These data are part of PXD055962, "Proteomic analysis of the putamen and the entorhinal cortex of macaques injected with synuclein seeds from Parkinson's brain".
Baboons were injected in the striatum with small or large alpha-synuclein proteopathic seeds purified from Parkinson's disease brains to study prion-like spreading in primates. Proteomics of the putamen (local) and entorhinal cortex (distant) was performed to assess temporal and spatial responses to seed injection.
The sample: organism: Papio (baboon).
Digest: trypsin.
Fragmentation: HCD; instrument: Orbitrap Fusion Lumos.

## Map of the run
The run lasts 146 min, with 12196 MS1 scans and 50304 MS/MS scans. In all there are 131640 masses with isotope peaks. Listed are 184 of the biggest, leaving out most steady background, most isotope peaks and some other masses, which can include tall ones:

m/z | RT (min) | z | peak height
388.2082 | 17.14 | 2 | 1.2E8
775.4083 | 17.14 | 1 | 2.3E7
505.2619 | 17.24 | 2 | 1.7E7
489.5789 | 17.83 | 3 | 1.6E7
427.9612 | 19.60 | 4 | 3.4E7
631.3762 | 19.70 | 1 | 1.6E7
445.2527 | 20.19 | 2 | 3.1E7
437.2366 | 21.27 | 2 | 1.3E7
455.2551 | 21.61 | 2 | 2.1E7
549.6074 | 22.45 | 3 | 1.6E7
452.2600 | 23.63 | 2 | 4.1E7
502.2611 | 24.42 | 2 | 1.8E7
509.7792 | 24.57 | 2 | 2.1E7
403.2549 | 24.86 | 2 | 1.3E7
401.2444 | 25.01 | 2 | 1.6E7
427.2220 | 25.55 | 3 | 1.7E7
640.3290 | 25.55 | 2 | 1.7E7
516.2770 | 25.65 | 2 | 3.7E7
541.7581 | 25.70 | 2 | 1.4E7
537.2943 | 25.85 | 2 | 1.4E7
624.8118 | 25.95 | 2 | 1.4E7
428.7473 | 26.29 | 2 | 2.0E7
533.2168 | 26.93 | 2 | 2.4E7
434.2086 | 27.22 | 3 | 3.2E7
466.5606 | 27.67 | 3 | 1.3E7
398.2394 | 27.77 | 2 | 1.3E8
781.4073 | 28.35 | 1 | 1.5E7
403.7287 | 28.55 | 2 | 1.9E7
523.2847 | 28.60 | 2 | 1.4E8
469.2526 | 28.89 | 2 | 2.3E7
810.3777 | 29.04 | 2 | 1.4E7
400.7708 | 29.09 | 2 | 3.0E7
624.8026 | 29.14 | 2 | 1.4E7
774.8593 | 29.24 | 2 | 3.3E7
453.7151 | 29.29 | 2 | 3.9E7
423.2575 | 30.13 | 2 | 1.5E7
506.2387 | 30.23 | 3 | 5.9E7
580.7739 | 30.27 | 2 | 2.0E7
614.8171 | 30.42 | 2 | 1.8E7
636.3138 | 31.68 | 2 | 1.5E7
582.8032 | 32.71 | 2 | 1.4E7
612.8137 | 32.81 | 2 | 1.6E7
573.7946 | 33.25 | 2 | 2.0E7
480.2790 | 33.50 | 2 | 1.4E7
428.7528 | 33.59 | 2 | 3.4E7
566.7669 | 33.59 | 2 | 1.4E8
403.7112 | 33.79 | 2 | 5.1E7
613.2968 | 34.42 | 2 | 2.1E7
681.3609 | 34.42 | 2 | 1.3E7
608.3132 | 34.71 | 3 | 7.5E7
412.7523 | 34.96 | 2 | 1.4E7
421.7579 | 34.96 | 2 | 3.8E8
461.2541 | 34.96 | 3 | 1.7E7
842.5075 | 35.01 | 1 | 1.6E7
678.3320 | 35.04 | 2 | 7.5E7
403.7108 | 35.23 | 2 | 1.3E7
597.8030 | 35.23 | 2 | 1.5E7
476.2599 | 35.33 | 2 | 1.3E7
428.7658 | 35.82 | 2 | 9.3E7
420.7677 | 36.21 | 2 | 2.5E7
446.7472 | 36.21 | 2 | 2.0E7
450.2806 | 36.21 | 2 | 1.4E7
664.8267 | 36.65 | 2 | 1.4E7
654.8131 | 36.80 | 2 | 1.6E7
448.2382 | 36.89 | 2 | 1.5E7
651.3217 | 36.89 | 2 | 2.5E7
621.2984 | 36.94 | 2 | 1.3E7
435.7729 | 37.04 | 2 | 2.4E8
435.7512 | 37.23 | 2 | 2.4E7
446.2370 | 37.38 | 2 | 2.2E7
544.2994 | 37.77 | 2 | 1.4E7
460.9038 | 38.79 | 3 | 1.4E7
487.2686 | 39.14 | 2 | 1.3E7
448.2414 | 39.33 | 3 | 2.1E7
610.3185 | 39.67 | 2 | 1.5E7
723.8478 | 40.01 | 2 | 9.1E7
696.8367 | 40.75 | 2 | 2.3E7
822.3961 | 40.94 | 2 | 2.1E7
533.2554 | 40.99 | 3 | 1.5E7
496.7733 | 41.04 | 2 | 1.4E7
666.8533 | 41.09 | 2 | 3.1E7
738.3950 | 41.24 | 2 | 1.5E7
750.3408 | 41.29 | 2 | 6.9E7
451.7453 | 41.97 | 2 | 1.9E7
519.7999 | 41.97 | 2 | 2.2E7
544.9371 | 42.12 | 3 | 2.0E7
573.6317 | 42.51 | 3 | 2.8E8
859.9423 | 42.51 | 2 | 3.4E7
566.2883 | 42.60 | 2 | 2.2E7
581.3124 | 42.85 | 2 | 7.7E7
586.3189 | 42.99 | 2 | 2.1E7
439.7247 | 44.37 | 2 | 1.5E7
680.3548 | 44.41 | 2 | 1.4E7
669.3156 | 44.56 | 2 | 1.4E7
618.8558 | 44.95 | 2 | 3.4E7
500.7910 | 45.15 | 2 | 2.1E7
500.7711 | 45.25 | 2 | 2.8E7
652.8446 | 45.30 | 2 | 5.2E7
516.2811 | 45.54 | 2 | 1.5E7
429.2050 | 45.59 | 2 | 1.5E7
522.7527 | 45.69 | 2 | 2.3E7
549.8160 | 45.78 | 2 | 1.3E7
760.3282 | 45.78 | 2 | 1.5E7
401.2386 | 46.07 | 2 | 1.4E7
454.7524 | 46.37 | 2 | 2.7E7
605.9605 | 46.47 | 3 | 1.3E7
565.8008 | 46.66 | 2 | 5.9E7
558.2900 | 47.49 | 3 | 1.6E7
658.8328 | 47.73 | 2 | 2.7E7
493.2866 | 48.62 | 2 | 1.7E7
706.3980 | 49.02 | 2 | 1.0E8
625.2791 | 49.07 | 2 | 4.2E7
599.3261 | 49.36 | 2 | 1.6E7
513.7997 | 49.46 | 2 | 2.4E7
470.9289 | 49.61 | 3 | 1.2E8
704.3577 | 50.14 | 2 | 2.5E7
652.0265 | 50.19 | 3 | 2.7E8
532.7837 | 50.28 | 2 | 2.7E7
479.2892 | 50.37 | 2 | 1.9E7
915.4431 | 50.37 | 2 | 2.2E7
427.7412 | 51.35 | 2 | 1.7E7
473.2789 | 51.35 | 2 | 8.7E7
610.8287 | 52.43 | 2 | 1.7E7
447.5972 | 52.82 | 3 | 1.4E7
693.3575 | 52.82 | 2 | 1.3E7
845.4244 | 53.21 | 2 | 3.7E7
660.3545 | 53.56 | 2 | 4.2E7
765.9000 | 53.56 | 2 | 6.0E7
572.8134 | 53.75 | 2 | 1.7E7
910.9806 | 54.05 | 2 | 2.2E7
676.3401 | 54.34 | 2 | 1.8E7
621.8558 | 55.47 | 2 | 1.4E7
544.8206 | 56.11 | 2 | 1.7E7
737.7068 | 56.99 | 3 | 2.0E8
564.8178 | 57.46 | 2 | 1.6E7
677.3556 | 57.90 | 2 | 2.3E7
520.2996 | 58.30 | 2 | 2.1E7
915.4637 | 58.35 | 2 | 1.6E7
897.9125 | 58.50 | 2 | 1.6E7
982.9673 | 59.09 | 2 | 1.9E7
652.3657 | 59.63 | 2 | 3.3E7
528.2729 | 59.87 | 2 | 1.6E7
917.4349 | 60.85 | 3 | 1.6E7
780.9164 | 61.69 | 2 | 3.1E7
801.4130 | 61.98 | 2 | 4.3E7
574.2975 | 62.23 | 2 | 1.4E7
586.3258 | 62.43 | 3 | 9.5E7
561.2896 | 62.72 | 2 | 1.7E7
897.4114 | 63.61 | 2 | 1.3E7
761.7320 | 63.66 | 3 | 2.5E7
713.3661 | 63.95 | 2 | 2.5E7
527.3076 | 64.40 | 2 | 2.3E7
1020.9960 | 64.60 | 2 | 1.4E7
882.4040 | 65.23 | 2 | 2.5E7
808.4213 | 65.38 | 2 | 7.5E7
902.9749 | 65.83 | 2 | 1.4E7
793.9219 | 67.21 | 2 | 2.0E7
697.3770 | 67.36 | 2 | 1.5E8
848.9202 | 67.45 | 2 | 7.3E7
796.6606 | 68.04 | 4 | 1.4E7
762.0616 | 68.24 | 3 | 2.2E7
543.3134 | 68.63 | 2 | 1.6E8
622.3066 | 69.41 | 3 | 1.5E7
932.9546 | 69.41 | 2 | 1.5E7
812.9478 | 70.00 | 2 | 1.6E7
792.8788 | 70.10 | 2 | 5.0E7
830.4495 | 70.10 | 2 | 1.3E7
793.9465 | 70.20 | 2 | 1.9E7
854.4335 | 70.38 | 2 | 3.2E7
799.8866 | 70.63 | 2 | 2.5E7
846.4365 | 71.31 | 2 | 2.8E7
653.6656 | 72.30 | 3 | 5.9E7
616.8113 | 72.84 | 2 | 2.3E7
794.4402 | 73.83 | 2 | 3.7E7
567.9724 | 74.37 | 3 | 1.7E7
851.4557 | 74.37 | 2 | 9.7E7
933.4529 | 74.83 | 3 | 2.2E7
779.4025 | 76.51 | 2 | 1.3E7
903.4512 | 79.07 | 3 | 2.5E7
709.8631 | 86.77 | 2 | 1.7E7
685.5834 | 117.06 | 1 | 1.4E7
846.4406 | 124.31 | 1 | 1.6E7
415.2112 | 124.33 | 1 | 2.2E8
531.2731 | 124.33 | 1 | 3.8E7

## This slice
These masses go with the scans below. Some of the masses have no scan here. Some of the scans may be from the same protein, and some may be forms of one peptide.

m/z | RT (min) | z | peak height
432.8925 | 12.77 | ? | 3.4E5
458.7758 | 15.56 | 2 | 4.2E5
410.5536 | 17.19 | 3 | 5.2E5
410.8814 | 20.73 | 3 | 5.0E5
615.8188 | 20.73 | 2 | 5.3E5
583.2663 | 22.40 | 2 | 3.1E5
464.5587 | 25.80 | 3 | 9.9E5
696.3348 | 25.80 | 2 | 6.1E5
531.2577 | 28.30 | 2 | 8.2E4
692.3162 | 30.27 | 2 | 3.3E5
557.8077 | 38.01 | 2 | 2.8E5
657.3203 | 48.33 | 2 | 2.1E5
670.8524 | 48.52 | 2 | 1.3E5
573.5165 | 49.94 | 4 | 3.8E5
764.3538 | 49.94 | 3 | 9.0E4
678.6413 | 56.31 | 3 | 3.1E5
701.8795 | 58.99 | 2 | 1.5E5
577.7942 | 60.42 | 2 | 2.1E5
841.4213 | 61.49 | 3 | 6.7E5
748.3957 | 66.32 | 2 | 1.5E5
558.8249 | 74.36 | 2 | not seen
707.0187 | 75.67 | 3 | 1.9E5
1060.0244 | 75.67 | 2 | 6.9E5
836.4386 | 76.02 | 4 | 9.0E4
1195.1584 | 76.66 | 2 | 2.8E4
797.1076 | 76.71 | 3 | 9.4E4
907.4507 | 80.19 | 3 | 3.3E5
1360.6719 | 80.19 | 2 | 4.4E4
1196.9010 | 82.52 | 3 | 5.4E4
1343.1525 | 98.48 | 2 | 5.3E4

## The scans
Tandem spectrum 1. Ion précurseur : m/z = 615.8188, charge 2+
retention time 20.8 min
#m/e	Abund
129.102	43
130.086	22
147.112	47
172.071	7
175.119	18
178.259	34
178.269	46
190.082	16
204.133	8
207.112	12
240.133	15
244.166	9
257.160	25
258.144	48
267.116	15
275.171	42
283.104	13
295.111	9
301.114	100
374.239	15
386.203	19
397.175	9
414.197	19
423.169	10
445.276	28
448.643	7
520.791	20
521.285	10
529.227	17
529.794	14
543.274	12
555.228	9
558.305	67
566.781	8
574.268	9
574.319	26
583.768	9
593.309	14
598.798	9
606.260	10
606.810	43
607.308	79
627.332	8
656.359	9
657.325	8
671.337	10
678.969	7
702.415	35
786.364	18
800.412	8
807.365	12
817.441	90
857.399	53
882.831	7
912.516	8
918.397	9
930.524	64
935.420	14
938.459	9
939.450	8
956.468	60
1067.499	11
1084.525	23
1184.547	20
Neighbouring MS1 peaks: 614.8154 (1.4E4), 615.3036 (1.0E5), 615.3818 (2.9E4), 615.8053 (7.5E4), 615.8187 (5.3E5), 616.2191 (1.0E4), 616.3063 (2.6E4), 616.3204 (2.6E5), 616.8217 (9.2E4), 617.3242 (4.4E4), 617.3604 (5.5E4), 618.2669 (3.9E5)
What each peak is: 301.114 is b(3), 817.441 is y(7), 607.308 is parent-17^2+, 558.305 is y(10)^2+, 930.524 is y(8), 956.468 is b(9), 857.399 is b(8), 258.144 is y(2)-17, 147.112 is y(1), 606.810 is parent-18^2+, 129.102 is y(1)-18, 275.171 is y(2), 702.415 is y(6), 445.276 is y(4), 574.319 is y(5), 257.160 is y(2)-18, 1084.525 is b(10), 130.086 is y(1)-17, 520.791 is y(9)-18^2+, 414.197 is b(4), 386.203 is a(4), 786.364 is b(7), 529.227 is b(5), 374.239 is y(3), 529.794 is y(9)^2+, 283.104 is b(3)-18, 1067.499 is b(10)-17, 521.285 is y(9)-17^2+, 397.175 is b(4)-17, 938.459 is b(9)-18, 800.412 is y(7)-17, 912.516 is y(8)-18, 657.325 is b(6)
Call: N(+0.98)GQIDKEAVQK [very high]
From: ATP-dependent 6-phosphofructokinase (PFKP, A0A8I5MY08, Papio anubis)

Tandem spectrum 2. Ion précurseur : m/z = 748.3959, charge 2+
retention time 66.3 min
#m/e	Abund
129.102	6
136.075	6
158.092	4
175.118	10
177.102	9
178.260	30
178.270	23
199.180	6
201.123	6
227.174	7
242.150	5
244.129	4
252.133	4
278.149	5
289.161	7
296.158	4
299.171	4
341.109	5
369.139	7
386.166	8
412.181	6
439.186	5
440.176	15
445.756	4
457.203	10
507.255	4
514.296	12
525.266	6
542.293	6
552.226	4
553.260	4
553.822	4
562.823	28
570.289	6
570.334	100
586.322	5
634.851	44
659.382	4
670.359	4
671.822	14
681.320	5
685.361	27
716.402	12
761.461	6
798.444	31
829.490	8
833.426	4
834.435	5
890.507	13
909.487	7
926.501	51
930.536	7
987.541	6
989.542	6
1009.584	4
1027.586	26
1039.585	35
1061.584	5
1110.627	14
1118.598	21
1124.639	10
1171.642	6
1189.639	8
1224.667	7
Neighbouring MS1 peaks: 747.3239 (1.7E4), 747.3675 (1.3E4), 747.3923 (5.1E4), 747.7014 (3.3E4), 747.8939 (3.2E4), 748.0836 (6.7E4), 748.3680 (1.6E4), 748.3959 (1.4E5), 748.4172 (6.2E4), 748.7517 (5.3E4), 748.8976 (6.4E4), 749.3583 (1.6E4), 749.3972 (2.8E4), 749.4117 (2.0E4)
What each peak is: 570.334 is y(5), 926.501 is y(8), 1039.585 is y(9), 798.444 is y(7), 685.361 is y(6), 440.176 is b(5)-17, 1110.627 is y(10), 457.203 is b(5), 175.118 is y(1), 386.166 is b(4), 289.161 is y(2), 369.139 is b(4)-17, 1224.667 is y(11), 570.289 is b(6), 542.293 is a(6), 681.320 is b(7)-17, 242.150 is internal LQ, 553.260 is b(6)-17, 299.171 is internal NAL, 244.129 is a(3), 158.092 is y(1)-17
Call: N(+0.98)GVNALQLDPALNR [high]
From: WD repeat-containing protein 48 (TTC21A, A0A2I3M9R6, Papio anubis)

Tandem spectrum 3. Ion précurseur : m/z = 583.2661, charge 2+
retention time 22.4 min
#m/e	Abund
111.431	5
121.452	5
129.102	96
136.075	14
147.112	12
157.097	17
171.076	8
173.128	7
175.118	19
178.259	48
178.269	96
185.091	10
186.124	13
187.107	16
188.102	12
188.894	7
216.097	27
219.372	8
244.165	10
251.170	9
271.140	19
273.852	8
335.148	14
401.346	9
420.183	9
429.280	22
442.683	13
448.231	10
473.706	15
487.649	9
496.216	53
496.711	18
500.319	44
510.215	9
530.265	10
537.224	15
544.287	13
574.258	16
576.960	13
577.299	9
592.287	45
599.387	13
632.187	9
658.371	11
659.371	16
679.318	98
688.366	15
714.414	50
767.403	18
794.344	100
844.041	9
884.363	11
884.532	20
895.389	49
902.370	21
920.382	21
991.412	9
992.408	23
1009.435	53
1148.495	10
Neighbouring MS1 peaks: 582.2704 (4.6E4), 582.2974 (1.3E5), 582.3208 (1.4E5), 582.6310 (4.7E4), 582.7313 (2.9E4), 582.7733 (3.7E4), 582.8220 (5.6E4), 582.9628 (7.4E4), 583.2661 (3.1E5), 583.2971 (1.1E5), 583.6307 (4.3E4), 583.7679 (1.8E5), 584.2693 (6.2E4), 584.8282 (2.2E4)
What each peak is: 794.344 is y(7), 679.318 is y(6), 129.102 is a(2), 496.216 is y(9)-18^2+, 1009.435 is y(9), 895.389 is y(8), 592.287 is y(5), 216.097 is internal NT, 992.408 is y(9)-17, 175.118 is y(1), 271.140 is b(3), 496.711 is y(9)-17^2+, 157.097 is b(2), 574.258 is parent-18^2+, 335.148 is y(2), 188.102 is internal NT-28, 448.231 is y(3), 991.412 is b(10)
Call: GVNTDSGSIC(+57.02)R [very high]
From: Xaa-Pro dipeptidase (PEPD, A0A2I3M0P5, Papio anubis)

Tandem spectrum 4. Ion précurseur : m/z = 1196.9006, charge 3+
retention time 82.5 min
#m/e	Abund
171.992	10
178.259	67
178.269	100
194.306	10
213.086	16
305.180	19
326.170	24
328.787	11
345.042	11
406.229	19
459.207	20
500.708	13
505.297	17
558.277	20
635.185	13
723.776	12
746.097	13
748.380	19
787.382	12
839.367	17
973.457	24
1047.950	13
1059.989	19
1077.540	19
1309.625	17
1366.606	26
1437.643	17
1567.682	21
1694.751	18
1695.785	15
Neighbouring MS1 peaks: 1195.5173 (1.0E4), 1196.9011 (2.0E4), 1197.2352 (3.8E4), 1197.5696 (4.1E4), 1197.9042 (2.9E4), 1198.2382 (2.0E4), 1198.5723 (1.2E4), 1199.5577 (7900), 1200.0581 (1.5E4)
What each peak is: 1366.606 is y(12), 326.170 is internal PDL, 973.457 is b(9), 558.277 is b(5), 459.207 is b(4), 305.180 is y(3), 1077.540 is y(10), 406.229 is y(4), 748.380 is y(7), 1059.989 is y(19)^2+, 1694.751 is y(15), 505.297 is y(5), 839.367 is y(15)-17^2+, 1437.643 is y(13), 213.086 is internal PD
Call: VTEEVVANMPEGLTPDLVQEAC(+57.02)ESELNEVTGTK [high]
From: Reticulon (RTN4, A0A096N0R3, Papio anubis)

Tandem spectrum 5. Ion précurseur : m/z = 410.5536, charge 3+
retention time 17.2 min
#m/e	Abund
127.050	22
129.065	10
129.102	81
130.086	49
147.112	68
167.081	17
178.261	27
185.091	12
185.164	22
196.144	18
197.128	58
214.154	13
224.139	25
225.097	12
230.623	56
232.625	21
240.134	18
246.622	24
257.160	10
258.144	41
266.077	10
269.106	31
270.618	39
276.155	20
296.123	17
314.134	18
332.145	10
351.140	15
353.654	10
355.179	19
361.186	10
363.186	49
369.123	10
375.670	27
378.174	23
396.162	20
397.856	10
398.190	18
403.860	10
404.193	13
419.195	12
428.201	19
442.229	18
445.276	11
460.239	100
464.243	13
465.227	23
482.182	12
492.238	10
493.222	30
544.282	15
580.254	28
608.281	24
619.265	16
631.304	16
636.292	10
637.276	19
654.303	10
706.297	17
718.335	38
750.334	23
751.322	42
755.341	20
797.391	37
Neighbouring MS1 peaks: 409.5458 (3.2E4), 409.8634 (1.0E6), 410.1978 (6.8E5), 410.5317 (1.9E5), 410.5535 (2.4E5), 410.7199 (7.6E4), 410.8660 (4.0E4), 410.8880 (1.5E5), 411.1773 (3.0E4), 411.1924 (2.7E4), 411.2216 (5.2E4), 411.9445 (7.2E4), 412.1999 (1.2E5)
What each peak is: 129.102 is y(1)-18, 147.112 is y(1), 130.086 is y(1)-17, 258.144 is y(2)-17, 445.276 is y(4), 257.160 is y(2)-18
Call: NGQIDKEAVQK [low]
From: ATP-dependent 6-phosphofructokinase (PFKP, A0A8I5MY08, Papio anubis), if the peptide is right
Likely also present: QLMHSGNPSEK/3 at m/z 409.86, with 276.155 is y(2), 363.186 is y(3), 460.239 is y(4), 631.304 is y(6), 654.303 is b(6), 718.335 is y(7)

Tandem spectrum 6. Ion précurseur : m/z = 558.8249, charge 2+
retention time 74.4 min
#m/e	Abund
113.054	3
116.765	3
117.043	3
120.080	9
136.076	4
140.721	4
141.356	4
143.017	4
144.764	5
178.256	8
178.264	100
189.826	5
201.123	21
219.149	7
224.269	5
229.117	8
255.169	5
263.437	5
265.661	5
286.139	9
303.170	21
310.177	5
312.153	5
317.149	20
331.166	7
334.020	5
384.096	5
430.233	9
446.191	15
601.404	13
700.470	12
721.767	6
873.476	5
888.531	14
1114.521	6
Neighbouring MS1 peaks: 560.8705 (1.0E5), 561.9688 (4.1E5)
What each peak is: 201.123 is a(2), 888.531 is y(8), 601.404 is y(5), 700.470 is y(6), 286.139 is b(3), 229.117 is b(2)
Call: DLGMVTILVR [high]
From: Bifunctional epoxide hydrolase 2 (EPHX2, A0A096NDX1, Papio anubis)

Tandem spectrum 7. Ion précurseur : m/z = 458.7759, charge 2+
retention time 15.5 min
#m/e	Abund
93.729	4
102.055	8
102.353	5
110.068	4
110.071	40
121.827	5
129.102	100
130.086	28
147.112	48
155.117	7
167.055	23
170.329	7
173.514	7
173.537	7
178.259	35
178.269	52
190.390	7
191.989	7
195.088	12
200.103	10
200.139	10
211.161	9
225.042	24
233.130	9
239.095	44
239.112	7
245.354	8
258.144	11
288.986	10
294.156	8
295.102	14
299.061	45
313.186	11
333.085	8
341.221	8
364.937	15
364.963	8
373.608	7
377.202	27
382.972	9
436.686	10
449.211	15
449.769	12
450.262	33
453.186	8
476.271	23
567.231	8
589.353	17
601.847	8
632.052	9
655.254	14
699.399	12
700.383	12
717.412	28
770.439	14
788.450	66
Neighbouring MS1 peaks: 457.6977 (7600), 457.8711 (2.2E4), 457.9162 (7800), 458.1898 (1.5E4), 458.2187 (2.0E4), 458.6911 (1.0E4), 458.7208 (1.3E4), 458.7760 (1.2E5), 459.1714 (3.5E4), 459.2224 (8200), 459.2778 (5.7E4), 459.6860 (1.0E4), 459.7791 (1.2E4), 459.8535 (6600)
What each peak is: 129.102 is y(1)-18, 788.450 is y(7), 147.112 is y(1), 450.262 is parent-17^2+, 130.086 is y(1)-17, 717.412 is y(6), 377.202 is y(3), 476.271 is y(4), 589.353 is y(5), 770.439 is b(7), 700.383 is y(6)-17, 699.399 is y(6)-18, 449.769 is parent-18^2+, 313.186 is internal AQI, 258.144 is y(2)-18, 200.139 is b(2), 102.055 is Imm-E
Call: KAQIVTEK [very high]
From: Reticulon (RTN4, A0A096N0R3, Papio anubis)

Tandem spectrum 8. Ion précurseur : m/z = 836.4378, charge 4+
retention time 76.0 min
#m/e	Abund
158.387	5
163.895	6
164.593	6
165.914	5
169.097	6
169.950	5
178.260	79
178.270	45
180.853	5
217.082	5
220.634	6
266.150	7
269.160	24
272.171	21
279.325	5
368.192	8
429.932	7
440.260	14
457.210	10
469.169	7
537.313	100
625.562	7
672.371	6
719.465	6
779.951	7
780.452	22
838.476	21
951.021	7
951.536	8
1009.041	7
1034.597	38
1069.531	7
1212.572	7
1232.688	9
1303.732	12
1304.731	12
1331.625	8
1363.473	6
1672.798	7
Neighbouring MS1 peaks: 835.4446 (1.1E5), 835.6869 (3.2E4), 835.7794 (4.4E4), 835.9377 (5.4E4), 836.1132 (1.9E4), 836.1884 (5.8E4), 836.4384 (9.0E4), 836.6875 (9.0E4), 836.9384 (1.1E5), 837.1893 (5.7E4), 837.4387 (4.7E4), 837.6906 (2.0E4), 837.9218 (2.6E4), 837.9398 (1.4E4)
What each peak is: 537.313 is y(5), 1034.597 is b(12), 269.160 is y(5)^2+, 272.171 is y(2), 838.476 is b(10), 440.260 is y(4), 1304.731 is b(15) isotope, 1303.732 is b(15), 457.210 is internal PLMD, 1232.688 is b(14), 1331.625 is y(12), 368.192 is internal PAAAG, 1069.531 is y(10), 1672.798 is y(15), 266.150 is internal PPA, 220.634 is y(4)^2+, 169.097 is internal PA
Call: KPAAAGLSAAPVPTAPAAGAPLMDFGNDFVPPAPR [high]
From: Reticulon (RTN4, A0A096N0R3, Papio anubis)

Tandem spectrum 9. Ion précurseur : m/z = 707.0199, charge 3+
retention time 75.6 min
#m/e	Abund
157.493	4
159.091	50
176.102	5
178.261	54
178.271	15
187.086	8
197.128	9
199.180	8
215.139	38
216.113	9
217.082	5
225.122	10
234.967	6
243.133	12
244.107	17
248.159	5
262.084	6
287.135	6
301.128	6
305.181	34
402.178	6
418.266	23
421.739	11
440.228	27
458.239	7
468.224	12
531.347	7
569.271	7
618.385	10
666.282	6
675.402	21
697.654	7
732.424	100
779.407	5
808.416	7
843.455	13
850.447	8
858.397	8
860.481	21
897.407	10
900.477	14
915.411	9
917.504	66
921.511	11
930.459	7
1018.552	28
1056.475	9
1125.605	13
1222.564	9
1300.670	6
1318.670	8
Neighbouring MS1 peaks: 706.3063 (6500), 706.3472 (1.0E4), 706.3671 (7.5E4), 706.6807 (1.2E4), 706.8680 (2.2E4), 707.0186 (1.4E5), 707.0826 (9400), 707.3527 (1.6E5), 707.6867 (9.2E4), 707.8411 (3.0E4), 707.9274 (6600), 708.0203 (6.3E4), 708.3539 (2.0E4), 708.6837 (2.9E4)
What each peak is: 732.424 is y(8), 917.504 is y(10), 159.091 is Imm-W, 215.139 is a(2), 305.181 is y(3), 1018.552 is y(11), 418.266 is y(4), 860.481 is y(9), 675.402 is y(7), 244.107 is internal GW, 900.477 is y(10)-17, 843.455 is y(9)-17, 243.133 is b(2), 468.224 is b(4)-18, 421.739 is y(9)-18^2+, 897.407 is b(9)-18, 225.122 is b(2)-18, 618.385 is y(6), 216.113 is internal GW-28, 915.411 is b(9), 858.397 is b(8), 1318.670 is y(14), 531.347 is y(5), 569.271 is b(5)-18, 458.239 is internal IGWT, 402.178 is internal GGWT, 301.128 is internal GGW, 287.135 is internal TGQ, 1300.670 is y(14)-18, 248.159 is y(2), 217.082 is internal TD
Call: EIGWTDVGGWTGQGGSILGTK [very high]
From: ATP-dependent 6-phosphofructokinase (PFKP, A0A8I5MY08, Papio anubis)

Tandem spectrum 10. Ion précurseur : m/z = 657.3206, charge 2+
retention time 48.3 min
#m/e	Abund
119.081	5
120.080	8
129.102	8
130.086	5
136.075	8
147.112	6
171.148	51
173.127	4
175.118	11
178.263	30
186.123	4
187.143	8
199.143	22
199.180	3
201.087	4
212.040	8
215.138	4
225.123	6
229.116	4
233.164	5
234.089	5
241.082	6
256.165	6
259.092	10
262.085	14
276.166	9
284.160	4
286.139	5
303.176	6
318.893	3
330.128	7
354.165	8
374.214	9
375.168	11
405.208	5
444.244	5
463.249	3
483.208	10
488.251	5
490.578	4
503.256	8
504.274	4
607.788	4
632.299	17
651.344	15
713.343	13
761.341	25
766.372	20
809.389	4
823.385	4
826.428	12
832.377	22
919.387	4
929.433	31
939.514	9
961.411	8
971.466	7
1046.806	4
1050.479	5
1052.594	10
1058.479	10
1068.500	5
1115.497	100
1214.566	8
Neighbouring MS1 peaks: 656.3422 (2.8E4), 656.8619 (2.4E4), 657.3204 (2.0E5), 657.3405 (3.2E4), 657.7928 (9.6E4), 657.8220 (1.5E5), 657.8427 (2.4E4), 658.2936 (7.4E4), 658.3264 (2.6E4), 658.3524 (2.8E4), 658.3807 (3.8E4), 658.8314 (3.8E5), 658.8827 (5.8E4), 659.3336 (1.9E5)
What each peak is: -
Call: unidentified
Part of the spectrum fits: TC(+57.02)LLISYTTNK/2 at m/z 657.34, with 147.112 is y(1), 262.085 is b(2), 375.168 is b(3), 463.249 is y(4), 488.251 is b(4), 713.343 is y(6), 826.428 is y(7), 939.514 is y(8), 1052.594 is y(9)

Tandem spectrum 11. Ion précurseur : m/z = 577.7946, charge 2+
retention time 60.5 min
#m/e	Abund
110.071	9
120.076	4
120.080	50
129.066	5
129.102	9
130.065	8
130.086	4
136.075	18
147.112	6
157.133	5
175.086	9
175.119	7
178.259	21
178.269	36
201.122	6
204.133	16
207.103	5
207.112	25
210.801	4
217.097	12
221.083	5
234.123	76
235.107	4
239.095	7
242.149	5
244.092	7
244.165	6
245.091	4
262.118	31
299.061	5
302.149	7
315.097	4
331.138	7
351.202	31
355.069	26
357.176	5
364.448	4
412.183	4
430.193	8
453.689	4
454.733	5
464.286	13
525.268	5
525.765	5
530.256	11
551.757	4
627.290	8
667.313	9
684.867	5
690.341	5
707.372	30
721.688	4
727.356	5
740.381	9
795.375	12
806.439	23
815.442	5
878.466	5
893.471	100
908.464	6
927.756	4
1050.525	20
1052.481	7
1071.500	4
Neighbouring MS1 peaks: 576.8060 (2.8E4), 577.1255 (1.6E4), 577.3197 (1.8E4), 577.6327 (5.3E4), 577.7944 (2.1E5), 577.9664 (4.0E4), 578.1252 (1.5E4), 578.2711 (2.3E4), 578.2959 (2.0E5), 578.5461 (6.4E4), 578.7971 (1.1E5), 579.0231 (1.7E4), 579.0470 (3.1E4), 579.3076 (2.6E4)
What each peak is: 893.471 is y(8), 234.123 is a(2), 120.080 is Imm-F, 351.202 is y(3), 262.118 is b(2), 707.372 is y(6), 207.112 is internal FS-28, 806.439 is y(7), 204.133 is y(2), 464.286 is y(4), 217.097 is internal FS-18, 129.102 is y(1)-18, 430.193 is internal SVNE, 331.138 is b(3)-18, 244.092 is internal NE, 147.112 is y(1), 357.176 is internal NEI, 690.341 is y(6)-17, 130.086 is y(1)-17, 245.091 is b(2)-17, 235.107 is internal FS
Call: NFSVNEIFGK [very high]
From: Bifunctional epoxide hydrolase 2 (EPHX2, A0A096NDX1, Papio anubis)

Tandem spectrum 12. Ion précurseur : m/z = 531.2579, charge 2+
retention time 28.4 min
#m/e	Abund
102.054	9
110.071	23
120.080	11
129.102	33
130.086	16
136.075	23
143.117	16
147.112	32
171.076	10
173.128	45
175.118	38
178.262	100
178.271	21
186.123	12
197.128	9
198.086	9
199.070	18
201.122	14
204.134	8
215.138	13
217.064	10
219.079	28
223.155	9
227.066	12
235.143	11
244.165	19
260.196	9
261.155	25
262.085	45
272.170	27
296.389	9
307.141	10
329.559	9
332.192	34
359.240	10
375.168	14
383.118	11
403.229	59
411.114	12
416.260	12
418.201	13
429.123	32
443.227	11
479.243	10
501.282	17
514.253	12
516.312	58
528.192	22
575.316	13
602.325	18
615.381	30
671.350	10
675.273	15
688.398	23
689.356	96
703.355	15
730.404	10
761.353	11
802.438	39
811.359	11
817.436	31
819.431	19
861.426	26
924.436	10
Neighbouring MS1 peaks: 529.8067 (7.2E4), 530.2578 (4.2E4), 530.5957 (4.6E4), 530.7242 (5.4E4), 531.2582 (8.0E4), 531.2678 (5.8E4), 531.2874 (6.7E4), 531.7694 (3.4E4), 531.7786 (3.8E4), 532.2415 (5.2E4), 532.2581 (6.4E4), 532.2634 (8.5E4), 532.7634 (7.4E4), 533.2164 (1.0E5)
What each peak is: 403.229 is y(5), 516.312 is y(6), 332.192 is y(4), 129.102 is y(1)-18, 147.112 is y(1), 429.123 is b(4)-18, 817.436 is y(9), 615.381 is y(7), 261.155 is y(3), 528.192 is b(5)-18, 130.086 is y(1)-17, 186.123 is y(2)-18, 227.066 is b(2)-18, 730.404 is y(8), 102.054 is a(1), 204.134 is y(2)
Call: EDSDVLAAGGK [very high]
From: Reticulon (RTN4, A0A096N0R3, Papio anubis)

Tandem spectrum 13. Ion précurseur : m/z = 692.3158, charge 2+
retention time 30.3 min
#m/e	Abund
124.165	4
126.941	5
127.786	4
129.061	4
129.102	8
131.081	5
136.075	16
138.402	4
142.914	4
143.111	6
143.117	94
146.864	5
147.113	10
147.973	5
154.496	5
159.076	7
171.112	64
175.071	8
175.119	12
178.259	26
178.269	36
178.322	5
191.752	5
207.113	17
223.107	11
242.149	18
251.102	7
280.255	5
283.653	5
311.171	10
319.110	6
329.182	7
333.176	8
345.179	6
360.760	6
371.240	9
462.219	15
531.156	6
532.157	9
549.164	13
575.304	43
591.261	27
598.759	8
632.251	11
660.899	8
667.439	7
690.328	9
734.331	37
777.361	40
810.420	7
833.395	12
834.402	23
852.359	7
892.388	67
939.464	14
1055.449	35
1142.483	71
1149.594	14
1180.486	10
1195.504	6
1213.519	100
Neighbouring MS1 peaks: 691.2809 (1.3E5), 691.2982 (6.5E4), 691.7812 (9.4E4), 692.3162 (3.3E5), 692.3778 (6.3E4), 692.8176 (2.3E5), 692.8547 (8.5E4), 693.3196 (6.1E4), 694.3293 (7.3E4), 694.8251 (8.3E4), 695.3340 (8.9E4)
What each peak is: 1213.519 is y(11), 143.117 is a(2), 1142.483 is y(10), 892.388 is y(8), 171.112 is b(2), 777.361 is y(7), 1055.449 is y(9), 591.261 is y(5), 242.149 is b(3), 136.075 is Imm-Y, 462.219 is y(4), 223.107 is internal SY-28, 311.171 is b(4)-18, 147.113 is y(1), 690.328 is y(6), 129.102 is y(1)-18, 333.176 is y(3), 159.076 is internal AS, 329.182 is b(4), 251.102 is internal SY, 1195.504 is y(11)-18, 131.081 is internal AS-28
Call: AVASYDSVEEGEK [very high]
From: Peroxisomal multifunctional enzyme type 2 (HSD17B4, A0A096MSY0, Papio anubis)

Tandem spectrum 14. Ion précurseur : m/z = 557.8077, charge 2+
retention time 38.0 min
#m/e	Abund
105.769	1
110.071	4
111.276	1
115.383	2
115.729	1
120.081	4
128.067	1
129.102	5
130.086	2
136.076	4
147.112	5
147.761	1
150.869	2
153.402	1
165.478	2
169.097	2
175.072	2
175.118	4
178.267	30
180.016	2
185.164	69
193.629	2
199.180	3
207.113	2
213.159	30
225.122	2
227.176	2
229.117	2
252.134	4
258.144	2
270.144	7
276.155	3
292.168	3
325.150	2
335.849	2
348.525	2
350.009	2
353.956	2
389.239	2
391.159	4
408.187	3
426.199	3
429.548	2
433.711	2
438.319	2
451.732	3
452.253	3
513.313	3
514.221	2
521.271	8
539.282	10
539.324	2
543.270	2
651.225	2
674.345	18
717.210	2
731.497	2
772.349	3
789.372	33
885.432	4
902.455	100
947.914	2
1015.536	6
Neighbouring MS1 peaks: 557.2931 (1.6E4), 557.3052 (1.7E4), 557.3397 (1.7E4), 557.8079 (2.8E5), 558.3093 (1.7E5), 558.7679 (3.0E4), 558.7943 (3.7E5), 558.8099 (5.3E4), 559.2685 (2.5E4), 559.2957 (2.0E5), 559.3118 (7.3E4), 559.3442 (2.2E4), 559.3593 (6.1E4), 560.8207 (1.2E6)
What each peak is: 902.455 is y(8), 185.164 is a(2), 789.372 is y(7), 213.159 is b(2), 674.345 is y(6), 1015.536 is y(9), 147.112 is y(1), 129.102 is y(1)-18, 885.432 is y(8)-17, 772.349 is y(7)-17, 451.732 is y(8)^2+, 276.155 is y(2), 199.180 is internal IL-28, 229.117 is internal LD, 258.144 is y(2)-18, 389.239 is y(3), 130.086 is y(1)-17, 227.176 is internal IL
Call: VILDGNNLEK [very high]
From: Prostaglandin reductase 2 (PTGR2, A0A096NS13, Papio anubis)

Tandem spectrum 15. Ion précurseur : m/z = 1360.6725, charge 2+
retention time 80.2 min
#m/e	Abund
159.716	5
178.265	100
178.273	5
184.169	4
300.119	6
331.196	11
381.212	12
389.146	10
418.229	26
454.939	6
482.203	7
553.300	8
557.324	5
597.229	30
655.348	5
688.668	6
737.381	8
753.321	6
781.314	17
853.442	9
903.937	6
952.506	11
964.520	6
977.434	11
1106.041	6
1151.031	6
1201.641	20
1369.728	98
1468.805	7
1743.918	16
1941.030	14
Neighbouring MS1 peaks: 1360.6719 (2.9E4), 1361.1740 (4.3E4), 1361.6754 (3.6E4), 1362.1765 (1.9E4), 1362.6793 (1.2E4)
What each peak is: 1369.728 is y(15), 597.229 is b(5), 418.229 is y(4), 1201.641 is y(13), 781.314 is b(7), 1743.918 is y(19), 381.212 is internal PSPV, 331.196 is y(3), 977.434 is b(9), 389.146 is internal SWD, 553.300 is internal PAPSSL, 482.203 is b(4), 1468.805 is y(16), 753.321 is a(7), 300.119 is internal DPS
Call: (-17.03)-QPSWDPSPVSSTVPAPSSLSAAAVSPSK [high]
From: Reticulon (RTN4, A0A096N0R3, Papio anubis)

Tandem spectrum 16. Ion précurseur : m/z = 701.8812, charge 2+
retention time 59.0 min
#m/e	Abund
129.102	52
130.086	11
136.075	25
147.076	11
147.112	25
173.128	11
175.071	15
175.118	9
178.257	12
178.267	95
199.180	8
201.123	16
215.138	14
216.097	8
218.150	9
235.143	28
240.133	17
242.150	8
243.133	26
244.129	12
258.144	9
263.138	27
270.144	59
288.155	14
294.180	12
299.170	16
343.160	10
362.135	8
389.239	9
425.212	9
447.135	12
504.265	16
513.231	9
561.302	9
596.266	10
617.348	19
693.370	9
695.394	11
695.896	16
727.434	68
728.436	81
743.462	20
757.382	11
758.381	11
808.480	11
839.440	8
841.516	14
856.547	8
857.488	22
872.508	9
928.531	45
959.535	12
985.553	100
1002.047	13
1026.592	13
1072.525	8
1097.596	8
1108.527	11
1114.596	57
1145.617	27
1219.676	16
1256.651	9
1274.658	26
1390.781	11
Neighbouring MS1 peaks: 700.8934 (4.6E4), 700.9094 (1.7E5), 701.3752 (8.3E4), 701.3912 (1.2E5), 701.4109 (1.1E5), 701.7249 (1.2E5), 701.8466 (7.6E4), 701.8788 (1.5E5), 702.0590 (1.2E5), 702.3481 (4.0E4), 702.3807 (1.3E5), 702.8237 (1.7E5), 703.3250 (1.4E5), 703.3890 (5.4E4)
What each peak is: 129.102 is y(1)-18, 1145.617 is y(10), 1274.658 is y(11), 147.112 is y(1), 240.133 is b(2)-18, 201.123 is y(2)-17, 959.535 is y(9), 130.086 is y(1)-17, 693.370 is parent-17^2+, 218.150 is y(2), 258.144 is b(2), 1256.651 is b(11), 872.508 is y(8), 1072.525 is b(9)
Call: KEWSGLLEELAK [high]
From: ATP-dependent 6-phosphofructokinase (PFKP, A0A8I5MY08, Papio anubis)
Likely also present: SSLEGPTILDIEK/2 at m/z 701.38, with 175.071 is b(2), 288.155 is b(3), 389.239 is y(3), 504.265 is y(4), 617.348 is y(5), 928.531 is y(8), 985.553 is y(9), 1114.596 is y(10)

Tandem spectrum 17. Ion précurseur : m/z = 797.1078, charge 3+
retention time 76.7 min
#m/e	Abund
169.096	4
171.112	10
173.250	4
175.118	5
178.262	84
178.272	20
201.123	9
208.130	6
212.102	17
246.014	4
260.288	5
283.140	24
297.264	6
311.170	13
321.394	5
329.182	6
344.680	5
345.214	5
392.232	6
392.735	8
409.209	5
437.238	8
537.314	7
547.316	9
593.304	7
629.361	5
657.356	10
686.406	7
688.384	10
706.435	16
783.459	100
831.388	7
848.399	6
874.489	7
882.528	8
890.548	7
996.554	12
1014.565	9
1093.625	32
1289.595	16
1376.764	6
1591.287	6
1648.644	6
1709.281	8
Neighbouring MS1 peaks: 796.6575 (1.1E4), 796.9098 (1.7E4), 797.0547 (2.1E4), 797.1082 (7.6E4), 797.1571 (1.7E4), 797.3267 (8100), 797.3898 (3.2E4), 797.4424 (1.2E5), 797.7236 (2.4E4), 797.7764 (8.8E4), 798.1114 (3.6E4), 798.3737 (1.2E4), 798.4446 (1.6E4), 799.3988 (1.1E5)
What each peak is: 783.459 is y(7), 1093.625 is y(10), 283.140 is internal PAN, 212.102 is internal NP, 311.170 is b(4)-18, 171.112 is b(2), 657.356 is b(7), 688.384 is y(13)^2+, 201.123 is internal SL, 1014.565 is b(10), 547.316 is y(10)^2+, 437.238 is internal PPLE, 882.528 is y(8), 686.406 is y(6), 593.304 is internal PANPNV, 329.182 is b(4), 392.232 is y(7)^2+, 629.361 is a(7), 169.096 is internal PA
Call: AVASLNTPFIPANPNVPPLESIK [high]
From: Bifunctional epoxide hydrolase 2 (EPHX2, A0A096NDX1, Papio anubis)

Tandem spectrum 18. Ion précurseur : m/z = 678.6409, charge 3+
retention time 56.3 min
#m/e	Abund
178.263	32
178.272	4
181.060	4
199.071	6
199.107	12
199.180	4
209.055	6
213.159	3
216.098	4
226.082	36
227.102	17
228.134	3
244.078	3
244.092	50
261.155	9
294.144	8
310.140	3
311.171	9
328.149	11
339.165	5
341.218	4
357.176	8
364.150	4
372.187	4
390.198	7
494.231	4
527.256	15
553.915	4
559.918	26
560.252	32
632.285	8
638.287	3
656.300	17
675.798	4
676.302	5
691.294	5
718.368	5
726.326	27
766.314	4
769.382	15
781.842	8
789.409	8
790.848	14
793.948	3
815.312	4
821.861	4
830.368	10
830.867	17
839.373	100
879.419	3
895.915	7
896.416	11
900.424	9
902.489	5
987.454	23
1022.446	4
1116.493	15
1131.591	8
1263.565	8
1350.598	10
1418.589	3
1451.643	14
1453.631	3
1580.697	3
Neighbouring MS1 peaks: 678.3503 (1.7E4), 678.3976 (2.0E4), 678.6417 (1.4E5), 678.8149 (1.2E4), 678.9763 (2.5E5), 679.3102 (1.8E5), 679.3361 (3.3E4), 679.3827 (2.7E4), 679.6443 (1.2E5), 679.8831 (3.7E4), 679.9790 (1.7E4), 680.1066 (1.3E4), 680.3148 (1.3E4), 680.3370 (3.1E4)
What each peak is: 839.373 is y(14)^2+, 244.092 is b(2), 226.082 is b(2)-18, 560.252 is y(14)^3+ isotope, 726.326 is y(12)^2+, 559.918 is y(14)^3+, 987.454 is y(8), 227.102 is internal PE, 656.300 is y(5), 830.867 is y(14)-17^2+, 769.382 is y(6), 527.256 is y(4), 1116.493 is y(9), 790.848 is y(13)^2+, 1451.643 is y(12), 199.107 is internal PE-28, 328.149 is internal PET, 896.416 is y(15)^2+ isotope, 1350.598 is y(11), 830.368 is y(14)-18^2+, 900.424 is y(7), 261.155 is y(2), 1263.565 is y(10), 632.285 is y(10)^2+, 357.176 is b(3), 781.842 is y(13)-18^2+, 895.915 is y(15)^2+, 390.198 is y(3), 691.294 is internal PETSFE, 339.165 is b(3)-18, 676.302 is y(11)^2+ isotope, 494.231 is y(8)^2+, 216.098 is a(2), 675.798 is y(11)^2+, 364.150 is internal SFE, 372.187 is y(3)-18, 310.140 is internal PET-18, 638.287 is y(5)-18, 1580.697 is y(13), 228.134 is internal NL
Call: ENLPETSFESMIEHENK [very high]
From: Reticulon (RTN4, A0A096N0R3, Papio anubis)
Likely also present: IVQLLAGVADQTK/2 at m/z 678.40, with 213.159 is b(2), 341.218 is b(3), 718.368 is y(7), 789.409 is y(8), 902.489 is y(9)

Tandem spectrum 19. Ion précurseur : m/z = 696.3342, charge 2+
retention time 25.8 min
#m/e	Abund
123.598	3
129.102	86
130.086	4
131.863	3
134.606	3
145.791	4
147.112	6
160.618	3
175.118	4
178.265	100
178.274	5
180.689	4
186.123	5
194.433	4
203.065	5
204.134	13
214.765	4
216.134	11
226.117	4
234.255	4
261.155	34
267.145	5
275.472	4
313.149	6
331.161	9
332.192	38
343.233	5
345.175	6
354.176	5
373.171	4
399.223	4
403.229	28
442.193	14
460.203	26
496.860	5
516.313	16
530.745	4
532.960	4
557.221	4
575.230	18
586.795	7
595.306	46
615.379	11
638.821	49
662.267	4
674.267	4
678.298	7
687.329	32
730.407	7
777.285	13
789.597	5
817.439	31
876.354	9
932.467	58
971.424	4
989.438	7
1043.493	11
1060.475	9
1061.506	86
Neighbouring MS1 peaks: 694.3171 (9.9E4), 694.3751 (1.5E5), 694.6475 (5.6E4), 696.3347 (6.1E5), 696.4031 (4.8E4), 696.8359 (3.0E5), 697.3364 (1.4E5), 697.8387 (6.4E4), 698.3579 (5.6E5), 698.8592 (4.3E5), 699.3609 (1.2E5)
Relative to scan 12, the neutral mass is about 330.15 Da heavier. Recurring here: that scan's y(2), y(3), y(4), y(5), y(6), y(7), y(8) and y(9).
What each peak is: 129.102 is y(1)-18, 1061.506 is y(11), 932.467 is y(10), 638.821 is y(13)^2+, 595.306 is y(12)^2+, 332.192 is y(4), 261.155 is y(3), 687.329 is parent-18^2+, 817.439 is y(9), 403.229 is y(5), 460.203 is b(4), 575.230 is b(5), 516.313 is y(6), 442.193 is b(4)-18, 777.285 is b(7), 204.134 is y(2), 1043.493 is y(11)-18, 615.379 is y(7), 216.134 is internal SK, 1060.475 is b(10), 331.161 is b(3), 876.354 is b(8), 989.438 is b(9), 730.407 is y(8), 586.795 is y(12)-17^2+, 345.175 is internal SKE, 313.149 is b(3)-18, 147.112 is y(1), 186.123 is y(2)-18, 203.065 is b(2), 557.221 is b(5)-18, 662.267 is b(6), 530.745 is b(10)^2+, 373.171 is internal KED, 971.424 is b(9)-18, 399.223 is internal DVLA, 130.086 is y(1)-17
Call: DSKEDSDVLAAGGK [very high]
From: Reticulon (RTN4, A0A096N0R3, Papio anubis)

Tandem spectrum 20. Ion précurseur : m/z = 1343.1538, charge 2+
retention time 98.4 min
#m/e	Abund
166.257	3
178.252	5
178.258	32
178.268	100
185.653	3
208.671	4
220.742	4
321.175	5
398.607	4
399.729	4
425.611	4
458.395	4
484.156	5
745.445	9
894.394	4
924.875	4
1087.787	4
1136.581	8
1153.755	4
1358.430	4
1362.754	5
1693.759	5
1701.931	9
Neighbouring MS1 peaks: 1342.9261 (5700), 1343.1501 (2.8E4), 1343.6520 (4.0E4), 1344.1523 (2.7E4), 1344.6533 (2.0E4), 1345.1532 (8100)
What each peak is: 1701.931 is y(15), 745.445 is y(7), 1136.581 is y(10), 321.175 is y(3), 1362.754 is y(12)
Call: ETETFSDSSPIEIIDEFPTLISSK [low]
From: Reticulon (RTN4, A0A096N0R3, Papio anubis), if the peptide is right

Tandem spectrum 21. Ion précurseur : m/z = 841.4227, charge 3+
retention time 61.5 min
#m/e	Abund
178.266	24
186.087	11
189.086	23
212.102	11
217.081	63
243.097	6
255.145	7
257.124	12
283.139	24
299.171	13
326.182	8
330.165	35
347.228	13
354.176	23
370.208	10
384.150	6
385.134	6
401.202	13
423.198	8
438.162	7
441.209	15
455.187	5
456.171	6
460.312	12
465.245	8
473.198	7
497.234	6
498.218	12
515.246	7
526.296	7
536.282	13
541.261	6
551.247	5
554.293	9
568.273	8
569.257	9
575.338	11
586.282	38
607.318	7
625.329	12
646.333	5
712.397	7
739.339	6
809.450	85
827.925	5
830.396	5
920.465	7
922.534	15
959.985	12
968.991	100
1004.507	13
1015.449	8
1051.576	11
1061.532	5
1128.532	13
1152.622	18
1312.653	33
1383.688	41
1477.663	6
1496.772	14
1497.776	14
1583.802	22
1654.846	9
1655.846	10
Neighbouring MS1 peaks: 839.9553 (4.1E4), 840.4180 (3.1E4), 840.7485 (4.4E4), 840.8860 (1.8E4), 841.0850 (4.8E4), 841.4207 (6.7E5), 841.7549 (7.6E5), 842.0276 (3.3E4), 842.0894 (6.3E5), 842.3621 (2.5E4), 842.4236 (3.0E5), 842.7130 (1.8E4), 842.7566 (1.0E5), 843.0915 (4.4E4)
What each peak is: 968.991 is y(19)^2+, 809.450 is y(7), 217.081 is b(2), 1383.688 is y(12), 586.282 is b(6), 330.165 is b(3), 1312.653 is y(11), 283.139 is internal NAP, 189.086 is a(2), 354.176 is internal ANAP, 1583.802 is y(14), 1152.622 is y(10), 922.534 is y(8), 441.209 is internal PGGAAS, 1497.776 is y(13) isotope, 1496.772 is y(13), 347.228 is y(3), 299.171 is internal IAN, 401.202 is b(4), 1004.507 is y(20)^2+, 460.312 is y(4), 257.124 is internal ANA, 498.218 is b(5)-17, 959.985 is y(19)-18^2+, 186.087 is internal AN, 212.102 is internal PGG, 1051.576 is y(9), 575.338 is y(5), 1655.846 is y(15) isotope, 370.208 is internal IANA, 569.257 is b(6)-17, 1654.846 is y(15), 568.273 is b(6)-18, 526.296 is y(9)^2+, 712.397 is y(6), 515.246 is b(5), 920.465 is y(18)^2+, 497.234 is b(5)-18, 1061.532 is y(21)^2+, 827.925 is y(15)^2+
Call: SEIANAPGGAASLAC(+57.02)TELPHDLSLK [very high]
From: Reticulon (RTN4, A0A096N0R3, Papio anubis)

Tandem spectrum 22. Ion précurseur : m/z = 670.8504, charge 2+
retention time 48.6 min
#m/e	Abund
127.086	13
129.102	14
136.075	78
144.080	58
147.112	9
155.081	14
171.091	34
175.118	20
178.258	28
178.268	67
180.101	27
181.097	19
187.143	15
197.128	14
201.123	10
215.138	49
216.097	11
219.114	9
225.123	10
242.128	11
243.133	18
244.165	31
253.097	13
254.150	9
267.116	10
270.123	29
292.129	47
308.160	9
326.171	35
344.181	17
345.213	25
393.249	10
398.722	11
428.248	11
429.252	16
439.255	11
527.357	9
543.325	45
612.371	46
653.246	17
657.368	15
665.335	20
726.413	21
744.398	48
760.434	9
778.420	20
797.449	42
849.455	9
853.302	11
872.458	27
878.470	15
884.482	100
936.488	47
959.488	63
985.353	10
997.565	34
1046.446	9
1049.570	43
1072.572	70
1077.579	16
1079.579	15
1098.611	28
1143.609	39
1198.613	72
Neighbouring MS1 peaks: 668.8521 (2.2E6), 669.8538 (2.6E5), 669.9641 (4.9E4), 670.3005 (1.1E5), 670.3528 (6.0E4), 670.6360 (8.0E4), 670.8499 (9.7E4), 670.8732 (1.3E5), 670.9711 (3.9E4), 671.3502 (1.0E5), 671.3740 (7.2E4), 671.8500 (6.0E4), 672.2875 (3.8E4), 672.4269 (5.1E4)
What each peak is: 136.075 is Imm-Y, 292.129 is b(2), 936.488 is y(9), 1049.570 is y(10), 778.420 is y(7), 175.118 is y(1), 665.335 is y(6), 849.455 is y(8)
Call: YQISALAQAGYR [very high]
From: Bifunctional epoxide hydrolase 2 (EPHX2, A0A096NDX1, Papio anubis)
Likely also present: ELTLSANPGITPK/2 at m/z 670.87, with 147.112 is y(1), 243.133 is b(2), 244.165 is y(2), 344.181 is b(3), 345.213 is y(3), 612.371 is y(6), 726.413 is y(7), 797.449 is y(8), 884.482 is y(9), 997.565 is y(10), 1098.611 is y(11)

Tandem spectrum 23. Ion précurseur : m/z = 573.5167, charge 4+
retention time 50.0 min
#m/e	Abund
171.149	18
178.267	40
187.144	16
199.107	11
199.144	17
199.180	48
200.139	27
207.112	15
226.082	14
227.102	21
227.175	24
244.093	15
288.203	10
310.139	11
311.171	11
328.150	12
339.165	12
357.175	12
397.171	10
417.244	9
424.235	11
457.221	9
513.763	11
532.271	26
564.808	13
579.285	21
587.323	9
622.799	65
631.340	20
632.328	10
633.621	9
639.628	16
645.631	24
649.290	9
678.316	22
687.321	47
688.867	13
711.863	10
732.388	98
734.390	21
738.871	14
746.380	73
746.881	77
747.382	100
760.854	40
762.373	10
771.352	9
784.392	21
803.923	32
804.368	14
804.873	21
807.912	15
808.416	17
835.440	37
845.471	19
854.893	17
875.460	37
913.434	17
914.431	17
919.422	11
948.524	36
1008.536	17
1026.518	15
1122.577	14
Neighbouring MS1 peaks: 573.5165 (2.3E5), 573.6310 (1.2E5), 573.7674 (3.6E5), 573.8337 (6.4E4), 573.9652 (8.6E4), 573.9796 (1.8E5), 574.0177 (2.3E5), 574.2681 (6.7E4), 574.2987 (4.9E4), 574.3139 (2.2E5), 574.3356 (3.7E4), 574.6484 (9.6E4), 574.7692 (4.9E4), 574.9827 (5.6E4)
Relative to scan 18, this peptide measures about 257.14 Da heavier. Shared peaks include that scan's b(2) and b(3). Shifted by that mass, divided by the ion's charge: scan 18's y(4) to 784.392 (y(6) here), y(5) to 913.434 (y(7) here), y(6) to 1026.518 (y(8) here), y(8)^2+ to 622.799 (y(10)^2+ here), y(10)^2+ to 760.854 (y(12)^2+ here).
What each peak is: 622.799 is y(10)^2+, 687.321 is y(11)^2+, 760.854 is y(12)^2+, 645.631 is y(16)^3+, 678.316 is y(11)-18^2+, 804.873 is y(13)^2+ isotope, 579.285 is y(9)^2+, 784.392 is y(6), 854.893 is y(14)^2+, 914.431 is y(7) isotope, 913.434 is y(7), 1026.518 is y(8), 244.093 is b(2), 804.368 is y(13)^2+, 226.082 is b(2)-18, 339.165 is b(3)-18, 328.150 is internal PET, 357.175 is b(3), 513.763 is y(8)^2+, 310.139 is internal PET-18, 919.422 is y(15)^2+, 457.221 is y(7)^2+, 771.352 is b(7)
Call: ENLPETSFESMIEHENKEK [very high]
From: Reticulon (RTN4, A0A096N0R3, Papio anubis)
Likely also present: ILAGDKNYITVDELR/3 at m/z 573.98, with 227.175 is b(2), 288.203 is y(2), 417.244 is y(3), 532.271 is y(4), 631.340 is y(5), 732.388 is y(6), 845.471 is y(7), 875.460 is b(8), 1008.536 is y(8), 1122.577 is y(9)

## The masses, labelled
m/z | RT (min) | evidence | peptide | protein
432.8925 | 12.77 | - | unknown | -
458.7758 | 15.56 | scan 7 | KAQIVTEK | RTN4
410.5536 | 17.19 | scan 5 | NGQIDKEAVQK (uncertain) | PFKP, if the peptide is right
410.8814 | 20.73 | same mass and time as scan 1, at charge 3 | N(+0.98)GQIDKEAVQK | PFKP
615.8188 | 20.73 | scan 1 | N(+0.98)GQIDKEAVQK | PFKP
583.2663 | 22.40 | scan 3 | GVNTDSGSIC(+57.02)R | PEPD
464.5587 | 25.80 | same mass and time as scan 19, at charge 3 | DSKEDSDVLAAGGK | RTN4
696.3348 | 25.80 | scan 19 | DSKEDSDVLAAGGK | RTN4
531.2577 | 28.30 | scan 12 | EDSDVLAAGGK | RTN4
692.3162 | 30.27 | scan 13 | AVASYDSVEEGEK | HSD17B4
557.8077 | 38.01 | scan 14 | VILDGNNLEK | PTGR2
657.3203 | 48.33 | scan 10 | unknown | -
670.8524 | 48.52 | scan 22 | YQISALAQAGYR | EPHX2
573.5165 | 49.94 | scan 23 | ENLPETSFESMIEHENKEK | RTN4
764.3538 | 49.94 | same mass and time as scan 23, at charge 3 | ENLPETSFESMIEHENKEK | RTN4
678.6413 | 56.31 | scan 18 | ENLPETSFESMIEHENK | RTN4
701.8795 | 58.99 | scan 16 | KEWSGLLEELAK | PFKP
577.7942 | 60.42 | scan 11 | NFSVNEIFGK | EPHX2
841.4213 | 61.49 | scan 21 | SEIANAPGGAASLAC(+57.02)TELPHDLSLK | RTN4
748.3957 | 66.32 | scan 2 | N(+0.98)GVNALQLDPALNR | TTC21A
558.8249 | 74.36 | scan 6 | DLGMVTILVR | EPHX2
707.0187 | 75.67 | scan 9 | EIGWTDVGGWTGQGGSILGTK | PFKP
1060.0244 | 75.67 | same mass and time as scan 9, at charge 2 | EIGWTDVGGWTGQGGSILGTK | PFKP
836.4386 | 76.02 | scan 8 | KPAAAGLSAAPVPTAPAAGAPLMDFGNDFVPPAPR | RTN4
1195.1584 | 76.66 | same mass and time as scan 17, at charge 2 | AVASLNTPFIPANPNVPPLESIK | EPHX2
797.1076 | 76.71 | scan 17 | AVASLNTPFIPANPNVPPLESIK | EPHX2
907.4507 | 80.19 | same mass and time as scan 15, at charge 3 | (-17.03)-QPSWDPSPVSSTVPAPSSLSAAAVSPSK | RTN4
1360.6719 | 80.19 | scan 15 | (-17.03)-QPSWDPSPVSSTVPAPSSLSAAAVSPSK | RTN4
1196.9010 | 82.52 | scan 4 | VTEEVVANMPEGLTPDLVQEAC(+57.02)ESELNEVTGTK | RTN4
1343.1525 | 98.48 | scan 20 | ETETFSDSSPIEIIDEFPTLISSK (uncertain) | RTN4, if the peptide is right

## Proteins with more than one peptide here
- Scans 1, 9 and 16: 3 peptides of ATP-dependent 6-phosphofructokinase (PFKP, A0A8I5MY08, Papio anubis). These scans cover residues 101-123 and 422-442 of its 797 residues. Scan 5 may belong here too.
- Scans 4, 7, 8, 12, 15, 18, 19, 21 and 23: 9 peptides of Reticulon (RTN4, A0A096N0R3, Papio anubis). These scans cover residues 58-92, 106-133, 400-413, 503-510, 540-572, 771-789 and 900-924 of its 1194 residues. Scan 20 may belong here too.
- Scans 6, 11, 17 and 22: 4 peptides of Bifunctional epoxide hydrolase 2 (EPHX2, A0A096NDX1, Papio anubis). These scans cover residues 85-94, 195-204, 276-287 and 354-376 of its 555 residues.